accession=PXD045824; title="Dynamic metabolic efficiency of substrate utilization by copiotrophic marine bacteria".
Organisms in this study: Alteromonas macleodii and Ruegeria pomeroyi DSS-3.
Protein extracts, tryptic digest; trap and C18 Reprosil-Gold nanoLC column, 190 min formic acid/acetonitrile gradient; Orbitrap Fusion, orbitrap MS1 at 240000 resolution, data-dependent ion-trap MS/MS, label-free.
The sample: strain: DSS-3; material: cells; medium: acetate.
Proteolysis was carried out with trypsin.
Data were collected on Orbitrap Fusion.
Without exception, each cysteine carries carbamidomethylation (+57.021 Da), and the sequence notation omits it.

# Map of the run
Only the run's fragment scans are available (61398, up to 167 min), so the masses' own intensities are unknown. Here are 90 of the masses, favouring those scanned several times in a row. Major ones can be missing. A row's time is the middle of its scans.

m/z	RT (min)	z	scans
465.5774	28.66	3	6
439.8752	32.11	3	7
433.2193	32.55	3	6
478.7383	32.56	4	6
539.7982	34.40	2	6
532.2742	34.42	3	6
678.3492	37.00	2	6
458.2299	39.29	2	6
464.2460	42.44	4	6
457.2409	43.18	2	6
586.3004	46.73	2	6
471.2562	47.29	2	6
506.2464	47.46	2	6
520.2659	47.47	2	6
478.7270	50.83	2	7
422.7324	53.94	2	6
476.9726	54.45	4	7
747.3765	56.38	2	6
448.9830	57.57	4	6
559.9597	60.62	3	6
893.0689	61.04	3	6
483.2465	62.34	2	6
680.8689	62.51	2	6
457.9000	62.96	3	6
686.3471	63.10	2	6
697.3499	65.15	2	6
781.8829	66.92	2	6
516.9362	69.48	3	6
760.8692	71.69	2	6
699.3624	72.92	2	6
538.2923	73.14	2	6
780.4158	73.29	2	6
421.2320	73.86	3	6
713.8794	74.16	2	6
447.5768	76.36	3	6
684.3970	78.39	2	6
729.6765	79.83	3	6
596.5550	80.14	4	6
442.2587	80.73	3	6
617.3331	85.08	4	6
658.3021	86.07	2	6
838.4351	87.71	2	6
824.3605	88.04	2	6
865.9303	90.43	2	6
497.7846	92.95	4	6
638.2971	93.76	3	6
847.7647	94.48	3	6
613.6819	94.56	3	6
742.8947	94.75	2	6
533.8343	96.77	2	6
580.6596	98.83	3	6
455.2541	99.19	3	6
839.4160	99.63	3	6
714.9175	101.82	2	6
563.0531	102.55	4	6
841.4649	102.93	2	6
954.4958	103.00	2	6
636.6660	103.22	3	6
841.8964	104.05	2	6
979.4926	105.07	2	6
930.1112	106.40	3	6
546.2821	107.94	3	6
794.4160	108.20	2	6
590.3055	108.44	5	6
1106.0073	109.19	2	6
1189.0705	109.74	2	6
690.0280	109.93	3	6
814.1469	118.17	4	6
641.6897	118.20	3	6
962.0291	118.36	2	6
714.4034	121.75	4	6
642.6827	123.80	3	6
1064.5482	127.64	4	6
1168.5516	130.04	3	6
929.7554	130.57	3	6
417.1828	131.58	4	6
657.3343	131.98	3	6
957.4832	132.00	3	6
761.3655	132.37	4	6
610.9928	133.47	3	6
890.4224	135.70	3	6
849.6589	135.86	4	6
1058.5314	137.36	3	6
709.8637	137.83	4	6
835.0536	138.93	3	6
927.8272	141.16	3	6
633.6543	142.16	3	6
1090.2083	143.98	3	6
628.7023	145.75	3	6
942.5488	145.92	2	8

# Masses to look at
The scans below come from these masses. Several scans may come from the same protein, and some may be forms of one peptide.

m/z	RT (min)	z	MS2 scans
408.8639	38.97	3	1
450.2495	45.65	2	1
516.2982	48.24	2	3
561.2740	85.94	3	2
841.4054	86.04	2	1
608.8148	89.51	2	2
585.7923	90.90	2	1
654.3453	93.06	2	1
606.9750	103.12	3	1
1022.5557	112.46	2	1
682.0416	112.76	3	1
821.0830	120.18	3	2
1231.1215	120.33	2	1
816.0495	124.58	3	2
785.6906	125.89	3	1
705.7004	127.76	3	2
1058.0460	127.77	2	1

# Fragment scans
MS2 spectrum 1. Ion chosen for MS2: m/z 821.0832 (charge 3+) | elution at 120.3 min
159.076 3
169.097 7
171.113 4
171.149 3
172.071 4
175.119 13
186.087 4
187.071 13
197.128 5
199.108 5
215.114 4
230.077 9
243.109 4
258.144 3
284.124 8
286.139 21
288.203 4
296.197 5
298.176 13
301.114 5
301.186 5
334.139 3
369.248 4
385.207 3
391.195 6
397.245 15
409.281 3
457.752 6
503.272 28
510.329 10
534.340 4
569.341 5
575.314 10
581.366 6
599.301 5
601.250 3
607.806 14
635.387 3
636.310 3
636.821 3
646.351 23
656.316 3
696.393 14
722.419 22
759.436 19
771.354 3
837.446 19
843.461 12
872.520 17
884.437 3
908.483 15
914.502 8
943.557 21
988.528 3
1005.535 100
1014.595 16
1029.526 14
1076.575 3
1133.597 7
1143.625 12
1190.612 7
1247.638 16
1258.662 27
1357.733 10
Peptide: TPVVLADFADNAGGGAPADSTFVLR
How sure: very high, 99%
Fragment ions: 159.076 is int. AD-CO, 169.097 is int. AP, 171.113 is a2+, 172.071 is int. GGG, 175.119 is y1+, 186.087 is int. NA, 187.071 is int. AD, 197.128 is int. PV, 199.108 is b2+, 230.077 is int. DN, 243.109 is int. NAG, 284.124 is int. PAD, 288.203 is y2+, 296.197 is int. PVV, 298.176 is b3+, 301.114 is int. ADN, 334.139 is int. ADF, 369.248 is a4+, 397.245 is b4+, 409.281 is int. PVVL, 503.272 is y9++, 510.329 is b5+, 534.340 is y4+, 581.366 is b6+, 635.387 is y5+, 696.393 is b7+, 722.419 is y6+, 837.446 is y7+, 843.461 is b8+, 908.483 is y8+, 914.502 is b9+, 1005.535 is y9+, 1029.526 is b10+, 1076.575 is y10+, 1133.597 is y11+, 1190.612 is y12+, 1247.638 is y13+

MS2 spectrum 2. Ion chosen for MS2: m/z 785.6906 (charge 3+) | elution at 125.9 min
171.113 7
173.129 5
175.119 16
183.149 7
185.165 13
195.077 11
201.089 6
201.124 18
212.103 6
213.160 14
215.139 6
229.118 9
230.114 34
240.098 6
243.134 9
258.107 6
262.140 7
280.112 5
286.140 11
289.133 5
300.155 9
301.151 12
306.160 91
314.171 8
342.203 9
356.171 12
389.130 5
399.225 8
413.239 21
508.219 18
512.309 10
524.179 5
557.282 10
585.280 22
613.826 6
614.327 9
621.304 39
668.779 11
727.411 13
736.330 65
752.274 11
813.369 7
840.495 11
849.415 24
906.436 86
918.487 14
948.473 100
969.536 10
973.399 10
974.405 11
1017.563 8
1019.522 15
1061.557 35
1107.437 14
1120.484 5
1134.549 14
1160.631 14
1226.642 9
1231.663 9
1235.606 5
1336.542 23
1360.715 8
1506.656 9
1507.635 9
Peptide: TQAFHPMCFTDLGIDLSDMR
How sure: very high, 99%
Fragment ions: 171.113 is int. LG, 173.129 is int. LS-CO, 175.119 is y1+, 201.124 is int. LS, 212.103 is b2-H2O+, 229.118 is int. DL, 230.114 is b2+, 286.140 is int. DLG, 289.133 is y2-NH3+, 301.151 is b3+, 306.160 is y2+, 342.203 is int. IDL, 356.171 is int. AFH, 389.130 is int. PMC, 399.225 is int. DLGI, 508.219 is y4+, 524.179 is int. CFTD, 557.282 is a5+, 585.280 is b5+, 621.304 is y5+, 668.779 is b11++, 736.330 is y6+, 752.274 is int. PMCFTD, 813.369 is b7+, 849.415 is y7+, 906.436 is y8+, 973.399 is b8+, 974.405 is b8+ isotope, 1019.522 is y9+, 1134.549 is y10+, 1235.606 is y11+, 1336.542 is b11+, 1506.656 is b13+
Likely also present: RSQLELIEQELVSQQSLLDK [z=3] - 262.140 is y2+, 614.327 is b5+, 727.411 is b6+, 840.495 is b7+, 918.487 is y8+, 969.536 is b8+, 1017.563 is y9+, 1226.642 is b10+

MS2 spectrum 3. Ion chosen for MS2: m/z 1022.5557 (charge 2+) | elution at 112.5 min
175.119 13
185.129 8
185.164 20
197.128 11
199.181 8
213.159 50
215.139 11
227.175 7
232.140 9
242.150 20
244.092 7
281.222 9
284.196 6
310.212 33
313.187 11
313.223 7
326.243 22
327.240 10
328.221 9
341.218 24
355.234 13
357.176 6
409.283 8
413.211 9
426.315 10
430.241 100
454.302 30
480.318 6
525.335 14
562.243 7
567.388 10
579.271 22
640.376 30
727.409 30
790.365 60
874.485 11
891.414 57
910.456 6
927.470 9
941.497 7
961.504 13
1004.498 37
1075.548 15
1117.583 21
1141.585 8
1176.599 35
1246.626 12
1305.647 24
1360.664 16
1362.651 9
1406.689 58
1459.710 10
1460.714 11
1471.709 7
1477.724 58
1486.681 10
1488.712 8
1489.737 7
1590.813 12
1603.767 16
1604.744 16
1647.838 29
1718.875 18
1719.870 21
Peptide: VLIAGLATETNSFSPIPTGR
How sure: very high, 99%
Fragment ions: 175.119 is y1+, 185.129 is int. IA, 185.164 is a2+, 199.181 is int. LI-CO, 213.159 is b2+, 227.175 is int. LI, 232.140 is y2+, 242.150 is int. IAG, 313.187 is int. AGLA, 326.243 is b3+, 355.234 is int. LIAG, 413.211 is y4-NH3+, 430.241 is y4+, 454.302 is b5+, 567.388 is b6+, 640.376 is y6+, 727.409 is y7+, 874.485 is y8+, 961.504 is y9+, 1075.548 is y10+, 1176.599 is y11+, 1305.647 is y12+, 1406.689 is y13+, 1459.710 is y14-H2O+, 1460.714 is y14-NH3+, 1477.724 is y14+, 1590.813 is y15+, 1647.838 is y16+, 1718.875 is y17+, 1719.870 is y17+ isotope
Likely also present: LTLLDQNEIITPNPCFR [z=2] - 215.139 is b2+, 328.221 is b3+, 579.271 is y4+, 790.365 is y6+, 891.414 is y7+, 1004.498 is y8+, 1117.583 is y9+, 1246.626 is y10+, 1360.664 is y11+

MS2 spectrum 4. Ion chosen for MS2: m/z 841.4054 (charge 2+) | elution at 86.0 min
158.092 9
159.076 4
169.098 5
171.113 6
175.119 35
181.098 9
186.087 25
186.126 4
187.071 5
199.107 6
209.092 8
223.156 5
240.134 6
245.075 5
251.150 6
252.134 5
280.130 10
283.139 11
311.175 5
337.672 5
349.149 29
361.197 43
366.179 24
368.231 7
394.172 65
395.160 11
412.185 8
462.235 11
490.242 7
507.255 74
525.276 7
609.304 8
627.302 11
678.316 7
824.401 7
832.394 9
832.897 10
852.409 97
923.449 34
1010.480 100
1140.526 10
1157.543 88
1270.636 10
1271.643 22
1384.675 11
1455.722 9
Peptide: EPANLFSAPQHEWR
How sure: very high, 99%
Fragment ions: 158.092 is y1-NH3+, 159.076 is int. SA, 169.098 is int. PA, 175.119 is y1+, 186.087 is int. AN, 199.107 is a2+, 209.092 is b2-H2O+, 280.130 is b3-H2O+, 283.139 is int. PAN, 361.197 is y2+, 394.172 is b4-H2O+, 395.160 is b4-NH3+, 412.185 is b4+, 462.235 is y7++, 490.242 is y3+, 507.255 is b5-H2O+, 525.276 is b5+, 627.302 is y4+, 832.394 is p-H2O++, 832.897 is p-NH3++, 852.409 is y6+, 923.449 is y7+, 1010.480 is y8+, 1140.526 is y9-NH3+, 1157.543 is y9+, 1270.636 is y10+, 1384.675 is y11+, 1455.722 is y12+

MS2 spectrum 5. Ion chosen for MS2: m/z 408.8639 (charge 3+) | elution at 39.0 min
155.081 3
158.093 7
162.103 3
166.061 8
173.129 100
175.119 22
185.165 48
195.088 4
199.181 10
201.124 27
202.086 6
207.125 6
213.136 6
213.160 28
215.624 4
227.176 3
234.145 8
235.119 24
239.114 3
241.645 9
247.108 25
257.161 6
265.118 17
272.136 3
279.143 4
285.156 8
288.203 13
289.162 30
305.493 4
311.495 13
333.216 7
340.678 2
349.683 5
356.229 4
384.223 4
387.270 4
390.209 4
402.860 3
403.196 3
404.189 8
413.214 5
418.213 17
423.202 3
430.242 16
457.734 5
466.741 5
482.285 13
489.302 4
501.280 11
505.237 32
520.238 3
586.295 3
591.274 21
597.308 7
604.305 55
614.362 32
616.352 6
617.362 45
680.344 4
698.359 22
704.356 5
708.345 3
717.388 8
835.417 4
Peptide: EYPHTDGHLR
How sure: very high, 99%
Fragment ions: 158.093 is y1-NH3+, 175.119 is y1+, 213.136 is y3++, 241.645 is y4++, 265.118 is a2+, 279.143 is y7+++, 288.203 is y2+, 311.495 is y8+++, 340.678 is y6-H2O++, 349.683 is y6++, 402.860 is p-H2O+++, 403.196 is p-H2O+++ isotope, 418.213 is y7++, 457.734 is y8-H2O++, 466.741 is y8++, 482.285 is y4+, 597.308 is y5+, 680.344 is y6-H2O+, 698.359 is y6+, 835.417 is y7+

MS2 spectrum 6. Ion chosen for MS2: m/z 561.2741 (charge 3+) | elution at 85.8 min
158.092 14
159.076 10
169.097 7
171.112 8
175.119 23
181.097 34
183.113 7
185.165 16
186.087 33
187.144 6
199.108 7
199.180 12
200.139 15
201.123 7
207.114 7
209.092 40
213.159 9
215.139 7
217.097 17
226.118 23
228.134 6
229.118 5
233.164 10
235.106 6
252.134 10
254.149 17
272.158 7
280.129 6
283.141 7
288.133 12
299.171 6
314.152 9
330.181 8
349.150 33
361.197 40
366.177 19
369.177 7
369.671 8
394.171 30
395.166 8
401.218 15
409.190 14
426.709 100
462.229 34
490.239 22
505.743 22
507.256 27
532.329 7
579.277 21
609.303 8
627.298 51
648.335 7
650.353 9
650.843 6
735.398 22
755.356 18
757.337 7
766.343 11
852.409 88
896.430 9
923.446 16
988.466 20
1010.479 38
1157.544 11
The same neutral mass as scan 4, at another charge and at about the same time. Shared peaks include scan 4's y2+, y3+, y4+, y6+, y7+, y7++, y8+ and y9+.
Peptide: EPANLFSAPQHEWR
How sure: very high, 99%
Fragment ions: 158.092 is y1-NH3+, 159.076 is int. SA, 169.097 is int. PA, 175.119 is y1+, 186.087 is int. AN, 199.108 is a2+, 200.139 is int. NL-CO, 207.114 is int. FS-CO, 209.092 is b2-H2O+, 217.097 is int. FS-H2O, 226.118 is int. PQ, 228.134 is int. NL, 235.106 is int. FS, 280.129 is b3-H2O+, 283.141 is int. PAN, 299.171 is int. ANL, 314.152 is y4++, 361.197 is y2+, 369.177 is y5-H2O++, 369.671 is y5-NH3++, 394.171 is b4-H2O+, 395.166 is int. QHE, 426.709 is y6++, 462.229 is y7++, 490.239 is y3+, 505.743 is y8++, 507.256 is b5-H2O+, 579.277 is y9++, 627.298 is y4+, 755.356 is y5+, 852.409 is y6+, 923.446 is y7+, 1010.479 is y8+, 1157.544 is y9+

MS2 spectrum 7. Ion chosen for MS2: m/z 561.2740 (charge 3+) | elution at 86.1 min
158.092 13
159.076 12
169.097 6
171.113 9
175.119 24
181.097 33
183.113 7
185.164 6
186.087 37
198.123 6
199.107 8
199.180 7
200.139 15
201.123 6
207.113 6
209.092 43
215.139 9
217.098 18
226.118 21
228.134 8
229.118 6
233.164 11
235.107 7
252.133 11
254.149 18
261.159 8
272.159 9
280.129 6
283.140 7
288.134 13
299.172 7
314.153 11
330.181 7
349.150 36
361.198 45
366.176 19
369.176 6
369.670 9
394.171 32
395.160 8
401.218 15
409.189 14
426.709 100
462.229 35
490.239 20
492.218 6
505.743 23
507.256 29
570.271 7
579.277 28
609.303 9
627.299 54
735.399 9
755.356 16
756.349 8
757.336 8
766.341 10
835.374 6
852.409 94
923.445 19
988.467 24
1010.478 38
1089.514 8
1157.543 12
The same precursor as scan 6 and at about the same time. Shared peaks include that scan's y6+, y6++, y7+, y7++, y8+, y8++, y9+ and y9++.
Peptide: EPANLFSAPQHEWR
How sure: very high, 99%
Fragment ions: 158.092 is y1-NH3+, 159.076 is int. SA, 169.097 is int. PA, 175.119 is y1+, 186.087 is int. AN, 198.123 is int. PQ-CO, 199.107 is a2+, 200.139 is int. NL-CO, 207.113 is int. FS-CO, 209.092 is b2-H2O+, 217.098 is int. FS-H2O, 226.118 is int. PQ, 228.134 is int. NL, 233.164 is int. LF-CO, 235.107 is int. FS, 261.159 is int. LF, 280.129 is b3-H2O+, 283.140 is int. PAN, 299.172 is int. ANL, 314.153 is y4++, 361.198 is y2+, 369.176 is y5-H2O++, 369.670 is y5-NH3++, 394.171 is b4-H2O+, 426.709 is y6++, 462.229 is y7++, 490.239 is y3+, 492.218 is int. PQHE, 505.743 is y8++, 507.256 is b5-H2O+, 570.271 is y9-H2O++, 579.277 is y9++, 627.299 is y4+, 755.356 is y5+, 852.409 is y6+, 923.445 is y7+, 1010.478 is y8+, 1157.543 is y9+

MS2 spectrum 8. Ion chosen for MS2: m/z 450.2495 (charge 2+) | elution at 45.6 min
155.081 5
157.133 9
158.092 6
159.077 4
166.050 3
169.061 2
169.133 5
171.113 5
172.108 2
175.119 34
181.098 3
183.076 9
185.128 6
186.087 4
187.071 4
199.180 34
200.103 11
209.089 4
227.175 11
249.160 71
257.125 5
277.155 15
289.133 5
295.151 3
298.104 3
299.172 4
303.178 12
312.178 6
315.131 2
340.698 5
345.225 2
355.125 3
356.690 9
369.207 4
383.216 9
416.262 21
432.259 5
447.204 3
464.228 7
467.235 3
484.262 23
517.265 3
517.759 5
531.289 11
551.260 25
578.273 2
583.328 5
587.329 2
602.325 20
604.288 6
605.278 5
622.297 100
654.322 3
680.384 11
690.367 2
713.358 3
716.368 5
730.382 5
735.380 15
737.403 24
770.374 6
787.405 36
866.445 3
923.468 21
Peptide: VPTADIQR
How sure: very high, 99%
Fragment ions: 158.092 is y1-NH3+, 169.133 is a2+, 175.119 is y1+, 303.178 is y2+, 416.262 is y3+, 531.289 is y4+, 602.325 is y5+
Likely also present: IIAQGEGPVTAHR [z=3] - 227.175 is b2+, 312.178 is y2+, 383.216 is y3+, 484.262 is y4+, 583.328 is y5+, 680.384 is y6+, 737.403 is y7+, 866.445 is y8+, 923.468 is y9+

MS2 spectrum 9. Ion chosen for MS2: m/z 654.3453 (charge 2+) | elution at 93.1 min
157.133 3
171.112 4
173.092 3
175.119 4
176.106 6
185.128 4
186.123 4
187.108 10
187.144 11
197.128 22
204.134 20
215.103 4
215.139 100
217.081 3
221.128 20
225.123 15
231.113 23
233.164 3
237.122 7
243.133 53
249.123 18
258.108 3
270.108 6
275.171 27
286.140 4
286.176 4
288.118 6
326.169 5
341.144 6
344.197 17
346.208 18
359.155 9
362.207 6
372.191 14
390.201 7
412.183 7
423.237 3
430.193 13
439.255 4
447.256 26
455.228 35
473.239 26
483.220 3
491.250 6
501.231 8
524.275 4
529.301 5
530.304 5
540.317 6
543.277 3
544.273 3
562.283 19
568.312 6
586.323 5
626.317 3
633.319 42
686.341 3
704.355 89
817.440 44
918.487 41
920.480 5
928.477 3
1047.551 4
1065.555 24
Peptide: ELFTLAADTAAGK
How sure: very high, 99%
Fragment ions: 157.133 is int. LA-CO, 173.092 is int. TA, 185.128 is int. LA, 186.123 is y2-H2O+, 187.108 is y2-NH3+, 204.134 is y2+, 215.139 is a2+, 217.081 is int. DT, 221.128 is int. FT-CO, 225.123 is b2-H2O+, 231.113 is int. FT-H2O, 243.133 is b2+, 249.123 is int. FT, 258.108 is int. AAD, 270.108 is int. ADT-H2O, 275.171 is y3+, 286.176 is int. TLA, 288.118 is int. ADT, 346.208 is y4+, 359.155 is int. AADT, 362.207 is a3+, 372.191 is b3-H2O+, 390.201 is b3+, 447.256 is y5+, 473.239 is b4-H2O+, 491.250 is b4+, 524.275 is y11-H2O++, 544.273 is y6-H2O+, 562.283 is y6+, 586.323 is b5-H2O+, 633.319 is y7+, 686.341 is y8-H2O+, 704.355 is y8+, 817.440 is y9+, 918.487 is y10+, 1047.551 is y11-H2O+, 1065.555 is y11+

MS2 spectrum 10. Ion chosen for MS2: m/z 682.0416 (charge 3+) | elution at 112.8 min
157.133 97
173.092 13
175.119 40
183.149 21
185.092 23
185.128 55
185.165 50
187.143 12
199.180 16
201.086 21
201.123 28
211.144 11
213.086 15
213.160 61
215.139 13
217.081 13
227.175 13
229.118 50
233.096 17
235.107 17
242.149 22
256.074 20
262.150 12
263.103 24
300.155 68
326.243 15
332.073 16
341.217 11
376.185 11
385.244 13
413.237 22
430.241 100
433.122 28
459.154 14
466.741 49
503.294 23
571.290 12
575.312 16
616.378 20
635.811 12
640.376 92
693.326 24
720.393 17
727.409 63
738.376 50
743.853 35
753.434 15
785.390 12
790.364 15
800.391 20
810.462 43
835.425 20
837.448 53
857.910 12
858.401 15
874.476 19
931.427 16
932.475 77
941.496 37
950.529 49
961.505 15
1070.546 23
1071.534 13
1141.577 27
The same neutral mass as scan 3, at another charge and at about the same time. Shared peaks include that scan's b2+, b3+, y1+, y4+, y6+, y7+, y8+ and y9+.
Peptide: VLIAGLATETNSFSPIPTGR
How sure: high, 90%
Fragment ions: 175.119 is y1+, 185.165 is a2+, 213.160 is b2+, 242.149 is int. IAG, 326.243 is b3+, 430.241 is y4+, 640.376 is y6+, 727.409 is y7+, 874.476 is y8+, 961.505 is y9+
Likely also present: ALFDLTDEAEMGHIQLSR [z=3] - 185.128 is b2+, 262.150 is y2+, 503.294 is y4+, 616.378 is y5+, 753.434 is y6+, 810.462 is y7+, 941.496 is y8+, 1070.546 is y9+, 1141.577 is y10+

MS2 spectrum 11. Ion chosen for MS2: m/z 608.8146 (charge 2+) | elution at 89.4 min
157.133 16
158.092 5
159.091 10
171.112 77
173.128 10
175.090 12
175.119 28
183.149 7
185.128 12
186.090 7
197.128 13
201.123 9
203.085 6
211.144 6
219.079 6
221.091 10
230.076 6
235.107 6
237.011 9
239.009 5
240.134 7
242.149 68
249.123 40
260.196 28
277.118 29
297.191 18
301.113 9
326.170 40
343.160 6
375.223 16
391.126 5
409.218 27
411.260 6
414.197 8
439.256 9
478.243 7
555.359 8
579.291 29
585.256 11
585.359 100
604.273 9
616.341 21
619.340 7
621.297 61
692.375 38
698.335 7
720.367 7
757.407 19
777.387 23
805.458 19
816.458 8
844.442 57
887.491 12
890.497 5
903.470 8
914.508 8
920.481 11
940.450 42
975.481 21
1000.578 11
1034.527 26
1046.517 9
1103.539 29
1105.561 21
Peptide: IGAMSGDPLDLK
How sure: very high, 99%
Fragment ions: 171.112 is b2+, 242.149 is b3+, 260.196 is y2+, 326.170 is int. DPL, 375.223 is y3+, 391.126 is int. MSGD, 439.256 is int. PLDL, 585.359 is y5+, 757.407 is y7+, 844.442 is y8+, 975.481 is y9+, 1046.517 is y10+, 1103.539 is y11+
Likely also present: FEYGVPDSFR [z=2] - 175.119 is y1+, 277.118 is b2+, 409.218 is y3+, 621.297 is y5+, 720.367 is y6+, 777.387 is y7+, 940.450 is y8+

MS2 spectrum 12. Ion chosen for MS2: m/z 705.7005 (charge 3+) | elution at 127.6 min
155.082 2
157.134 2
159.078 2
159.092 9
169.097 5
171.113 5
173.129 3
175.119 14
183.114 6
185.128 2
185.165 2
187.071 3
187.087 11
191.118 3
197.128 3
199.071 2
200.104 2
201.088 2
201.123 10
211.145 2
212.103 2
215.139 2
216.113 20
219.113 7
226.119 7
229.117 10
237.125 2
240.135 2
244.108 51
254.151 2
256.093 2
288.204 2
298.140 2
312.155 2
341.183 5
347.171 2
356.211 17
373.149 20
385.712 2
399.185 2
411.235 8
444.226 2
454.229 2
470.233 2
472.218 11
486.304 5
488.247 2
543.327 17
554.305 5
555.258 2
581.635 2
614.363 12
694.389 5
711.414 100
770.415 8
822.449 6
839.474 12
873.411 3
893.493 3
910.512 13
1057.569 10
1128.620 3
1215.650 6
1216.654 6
Peptide: GWEVVESLSAFAQPAGPTIR
How sure: very high, 99%
Fragment ions: 155.082 is int. GP, 159.078 is int. SA, 159.092 is Imm-W, 169.097 is int. PA, 173.129 is int. SL-CO, 175.119 is y1+, 183.114 is int. SL-H2O, 191.118 is int. AF-CO, 197.128 is int. TI-H2O, 200.104 is int. AQ, 201.123 is int. SL, 215.139 is int. TI, 216.113 is a2+, 219.113 is int. AF, 226.119 is int. QP, 229.117 is int. EV, 244.108 is b2+, 288.204 is y2+, 347.171 is int. FAQ, 356.211 is y7++, 373.149 is b3+, 411.235 is y8-H2O++, 444.226 is a4+, 472.218 is b4+, 486.304 is y4+, 543.327 is y5+, 614.363 is y6+, 694.389 is y7-NH3+, 711.414 is y7+, 822.449 is y16++, 839.474 is y8+, 893.493 is y9-NH3+, 910.512 is y9+, 1057.569 is y10+, 1128.620 is y11+, 1215.650 is y12+, 1216.654 is y12+ isotope

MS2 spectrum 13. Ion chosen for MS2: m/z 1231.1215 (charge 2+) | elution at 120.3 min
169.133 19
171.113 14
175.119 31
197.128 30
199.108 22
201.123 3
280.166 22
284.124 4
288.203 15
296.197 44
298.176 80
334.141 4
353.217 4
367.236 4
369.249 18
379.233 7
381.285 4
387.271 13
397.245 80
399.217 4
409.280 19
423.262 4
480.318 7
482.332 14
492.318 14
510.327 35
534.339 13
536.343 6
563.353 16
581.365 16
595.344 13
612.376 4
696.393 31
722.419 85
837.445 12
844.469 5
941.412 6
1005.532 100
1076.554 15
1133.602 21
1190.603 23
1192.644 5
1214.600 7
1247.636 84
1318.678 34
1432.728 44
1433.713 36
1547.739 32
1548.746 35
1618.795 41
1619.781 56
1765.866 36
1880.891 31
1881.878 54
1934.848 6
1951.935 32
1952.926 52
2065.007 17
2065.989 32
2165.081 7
Same neutral mass as scan 1, at another charge and at about the same time. Shared peaks include that scan's y4+, y6+, y7+, y9+, y10+, y11+, y12+ and y13+.
Peptide: TPVVLADFADNAGGGAPADSTFVLR
How sure: very high, 99%
Fragment ions: 169.133 is int. PV-CO, 171.113 is a2+, 175.119 is y1+, 197.128 is int. PV, 199.108 is b2+, 280.166 is b3-H2O+, 284.124 is int. PAD, 288.203 is y2+, 296.197 is int. PVV, 298.176 is b3+, 334.141 is int. ADF, 369.249 is a4+, 379.233 is b4-H2O+, 387.271 is y3+, 397.245 is b4+, 409.280 is int. PVVL, 480.318 is int. PVVLA, 482.332 is a5+, 492.318 is b5-H2O+, 510.327 is b5+, 534.339 is y4+, 563.353 is b6-H2O+, 581.365 is b6+, 595.344 is int. PVVLAD, 696.393 is b7+, 722.419 is y6+, 837.445 is y7+, 1005.532 is y9+, 1076.554 is y10+, 1133.602 is y11+, 1190.603 is y12+, 1214.600 is b12+, 1247.636 is y13+, 1318.678 is y14+, 1432.728 is y15+, 1547.739 is y16+, 1548.746 is y16+ isotope, 1618.795 is y17+, 1765.866 is y18+, 1880.891 is y19+, 1881.878 is y19+ isotope, 1951.935 is y20+, 1952.926 is y20+ isotope, 2065.007 is y21+

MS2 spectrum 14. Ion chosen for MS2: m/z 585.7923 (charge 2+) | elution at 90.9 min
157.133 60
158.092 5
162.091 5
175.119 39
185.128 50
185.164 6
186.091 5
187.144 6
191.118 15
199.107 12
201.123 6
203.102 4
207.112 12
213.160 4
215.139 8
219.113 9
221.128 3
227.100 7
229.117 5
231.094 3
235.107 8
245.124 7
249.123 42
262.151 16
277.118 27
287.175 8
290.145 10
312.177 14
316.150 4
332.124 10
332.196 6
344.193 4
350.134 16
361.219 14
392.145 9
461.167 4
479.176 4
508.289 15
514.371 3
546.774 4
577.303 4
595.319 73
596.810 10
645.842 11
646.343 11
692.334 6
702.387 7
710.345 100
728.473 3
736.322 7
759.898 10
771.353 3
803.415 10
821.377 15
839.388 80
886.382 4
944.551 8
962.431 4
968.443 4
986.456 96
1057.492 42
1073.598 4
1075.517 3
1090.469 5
Peptide: LAFEDSFVSR
How sure: very high, 99%
Fragment ions: 157.133 is a2+, 158.092 is y1-NH3+, 175.119 is y1+, 185.128 is b2+, 191.118 is int. AF-CO, 207.112 is int. SF-CO, 219.113 is int. AF, 235.107 is int. SF, 245.124 is y2-NH3+, 249.123 is int. FE-CO, 262.151 is y2+, 277.118 is int. FE, 332.124 is int. DSF-H2O, 332.196 is b3+, 344.193 is y3-NH3+, 350.134 is int. DSF, 361.219 is y3+, 392.145 is int. FED, 479.176 is int. FEDS, 508.289 is y4+, 577.303 is y5-H2O+, 595.319 is y5+, 692.334 is y6-H2O+, 710.345 is y6+, 821.377 is y7-H2O+, 839.388 is y7+, 968.443 is y8-H2O+, 986.456 is y8+, 1057.492 is y9+

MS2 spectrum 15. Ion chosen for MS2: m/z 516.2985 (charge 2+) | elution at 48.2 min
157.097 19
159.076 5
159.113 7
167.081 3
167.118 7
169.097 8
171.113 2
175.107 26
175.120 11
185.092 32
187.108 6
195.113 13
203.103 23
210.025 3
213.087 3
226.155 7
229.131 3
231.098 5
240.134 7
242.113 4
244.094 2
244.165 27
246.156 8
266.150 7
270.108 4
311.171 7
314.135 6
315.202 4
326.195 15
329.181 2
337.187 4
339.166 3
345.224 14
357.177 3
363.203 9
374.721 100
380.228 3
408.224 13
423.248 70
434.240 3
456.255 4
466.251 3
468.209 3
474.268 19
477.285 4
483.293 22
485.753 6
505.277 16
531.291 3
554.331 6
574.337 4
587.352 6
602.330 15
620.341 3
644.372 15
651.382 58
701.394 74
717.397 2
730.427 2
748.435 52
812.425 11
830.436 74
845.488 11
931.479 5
Peptide: unknown
A peptide near this m/z would explain some peaks: TTEGGLEVAR [z=2] - 175.120 is y1+, 203.103 is b2+, 246.156 is y2+, 345.224 is y3+, 474.268 is y4+, 587.352 is y5+, 644.372 is y6+, 701.394 is y7+, 830.436 is y8+, 931.479 is y9+

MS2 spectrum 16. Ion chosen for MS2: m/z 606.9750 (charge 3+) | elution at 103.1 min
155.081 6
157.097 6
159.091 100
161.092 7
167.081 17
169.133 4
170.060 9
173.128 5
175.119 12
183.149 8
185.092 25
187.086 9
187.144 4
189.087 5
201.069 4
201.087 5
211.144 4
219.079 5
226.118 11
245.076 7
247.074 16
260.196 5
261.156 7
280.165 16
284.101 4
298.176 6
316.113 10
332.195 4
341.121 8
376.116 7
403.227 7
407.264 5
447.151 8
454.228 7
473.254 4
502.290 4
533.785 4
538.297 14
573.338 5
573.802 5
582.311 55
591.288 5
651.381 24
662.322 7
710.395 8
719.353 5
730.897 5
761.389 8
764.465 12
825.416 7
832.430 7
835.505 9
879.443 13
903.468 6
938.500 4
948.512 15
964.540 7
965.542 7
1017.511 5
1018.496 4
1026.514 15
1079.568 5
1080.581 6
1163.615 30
Peptide: GDWPSIPGAIDHAVAANK
How sure: very high, 99%
Fragment ions: 159.091 is Imm-W, 226.118 is int. PGA, 261.156 is y2+, 280.165 is int. PSI-H2O, 298.176 is int. PSI, 332.195 is y3+, 341.121 is b3-H2O+, 403.227 is y4+, 454.228 is int. PGAID, 502.290 is y5+, 533.785 is y11++, 573.338 is y6+, 573.802 is y12-NH3++, 582.311 is y12++, 591.288 is int. PGAIDH, 710.395 is y7+, 730.897 is y15++, 825.416 is y8+, 938.500 is y9+, 1163.615 is y12+
Likely also present: MDEAIISYLR [z=2] - 175.119 is y1+, 247.074 is b2+, 376.116 is b3+, 447.151 is b4+, 538.297 is y4+, 651.381 is y5+, 764.465 is y6+, 835.505 is y7+, 964.540 is y8+, 1079.568 is y9+

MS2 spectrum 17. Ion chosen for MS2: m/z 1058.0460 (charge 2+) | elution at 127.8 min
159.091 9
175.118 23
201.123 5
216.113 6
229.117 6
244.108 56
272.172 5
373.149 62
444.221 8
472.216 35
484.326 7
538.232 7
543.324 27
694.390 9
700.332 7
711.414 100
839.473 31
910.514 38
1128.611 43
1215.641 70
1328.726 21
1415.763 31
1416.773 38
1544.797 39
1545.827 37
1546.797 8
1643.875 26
Same neutral mass as scan 12, at another charge and at about the same time. The peaks in common include that scan's b4+, y1+, y5+, y7+, y8+, y9+, y11+ and y12+.
Peptide: GWEVVESLSAFAQPAGPTIR
How sure: very high, 99%
Fragment ions: 159.091 is Imm-W, 175.118 is y1+, 201.123 is int. SL, 216.113 is a2+, 229.117 is int. EV, 244.108 is b2+, 373.149 is b3+, 444.221 is a4+, 472.216 is b4+, 543.324 is y5+, 694.390 is y7-NH3+, 700.332 is b6+, 711.414 is y7+, 839.473 is y8+, 910.514 is y9+, 1128.611 is y11+, 1215.641 is y12+, 1328.726 is y13+, 1415.763 is y14+, 1416.773 is y14+ isotope, 1544.797 is y15+, 1643.875 is y16+

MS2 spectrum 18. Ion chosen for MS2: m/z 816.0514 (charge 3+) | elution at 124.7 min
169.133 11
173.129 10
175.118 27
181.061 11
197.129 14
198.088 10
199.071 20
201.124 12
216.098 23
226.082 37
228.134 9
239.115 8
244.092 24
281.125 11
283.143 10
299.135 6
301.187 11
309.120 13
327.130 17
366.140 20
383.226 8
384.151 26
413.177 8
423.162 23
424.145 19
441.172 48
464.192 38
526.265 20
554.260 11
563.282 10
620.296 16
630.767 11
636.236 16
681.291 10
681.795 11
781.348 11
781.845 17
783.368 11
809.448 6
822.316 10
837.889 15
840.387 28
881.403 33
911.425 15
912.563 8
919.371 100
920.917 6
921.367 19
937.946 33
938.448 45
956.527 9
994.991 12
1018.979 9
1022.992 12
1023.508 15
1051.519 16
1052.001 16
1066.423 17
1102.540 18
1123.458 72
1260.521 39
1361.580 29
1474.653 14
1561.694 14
Peptide: ENTGGILSLSLTHGFPWGDCER
How sure: very high, 99%
Fragment ions: 173.129 is int. LS-CO, 175.118 is y1+, 201.124 is int. LS, 216.098 is a2+, 226.082 is b2-H2O+, 228.134 is int. GGI, 239.115 is int. TH, 244.092 is b2+, 327.130 is b3-H2O+, 384.151 is b4-H2O+, 441.172 is b5-H2O+, 464.192 is y3+, 554.260 is b6-H2O+, 630.767 is y10++, 636.236 is y5+, 681.291 is y11++, 681.795 is y11++ isotope, 781.348 is y13++, 781.845 is y13++ isotope, 822.316 is y6+, 837.889 is y14++, 881.403 is y15++, 919.371 is y7+, 937.946 is y16++, 938.448 is y16++ isotope, 1022.992 is y18++, 1051.519 is y19++, 1066.423 is y8+, 1123.458 is y9+, 1260.521 is y10+, 1361.580 is y11+, 1474.653 is y12+, 1561.694 is y13+

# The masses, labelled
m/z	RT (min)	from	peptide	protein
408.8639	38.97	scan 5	EYPHTDGHLR	Microcystinase C (Q5LU49)
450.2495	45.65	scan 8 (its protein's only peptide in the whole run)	VPTADIQR	Chemotaxis protein CheA (A0AB36FPQ8) (rests on one peptide)
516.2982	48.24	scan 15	unassigned	-
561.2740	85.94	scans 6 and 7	EPANLFSAPQHEWR	Microcystinase C (Q5LU49)
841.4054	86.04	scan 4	EPANLFSAPQHEWR	Microcystinase C (Q5LU49)
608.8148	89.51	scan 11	IGAMSGDPLDLK	Microcystinase C (Q5LU49)
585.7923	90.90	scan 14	LAFEDSFVSR	Microcystinase C (Q5LU49)
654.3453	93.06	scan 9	ELFTLAADTAAGK	Microcystinase C (Q5LU49)
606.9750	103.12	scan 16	GDWPSIPGAIDHAVAANK	Microcystinase C (Q5LU49)
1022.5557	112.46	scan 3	VLIAGLATETNSFSPIPTGR	Microcystinase C (Q5LU49)
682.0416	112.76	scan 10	VLIAGLATETNSFSPIPTGR	Microcystinase C (Q5LU49)
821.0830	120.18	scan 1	TPVVLADFADNAGGGAPADSTFVLR	Microcystinase C (Q5LU49)
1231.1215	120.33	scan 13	TPVVLADFADNAGGGAPADSTFVLR	Microcystinase C (Q5LU49)
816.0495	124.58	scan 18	ENTGGILSLSLTHGFPWGDCER	Microcystinase C (Q5LU49)
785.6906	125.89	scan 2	TQAFHPMCFTDLGIDLSDMR	Microcystinase C (Q5LU49)
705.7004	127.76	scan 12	GWEVVESLSAFAQPAGPTIR	Microcystinase C (Q5LU49)
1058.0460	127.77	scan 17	GWEVVESLSAFAQPAGPTIR	Microcystinase C (Q5LU49)

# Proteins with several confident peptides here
- Scans 1, 2, 3, 4, 5, 6, 7, 9, 10, 11, 12, 13, 14, 16, 17 and 18: 11 peptides of Microcystinase C (SPO1209, Q5LU49). These scans cover residues 3-32, 37-50, 57-76, 158-167, 170-182, 216-237, 273-315, 356-367 and 408-427 of its 482 residues.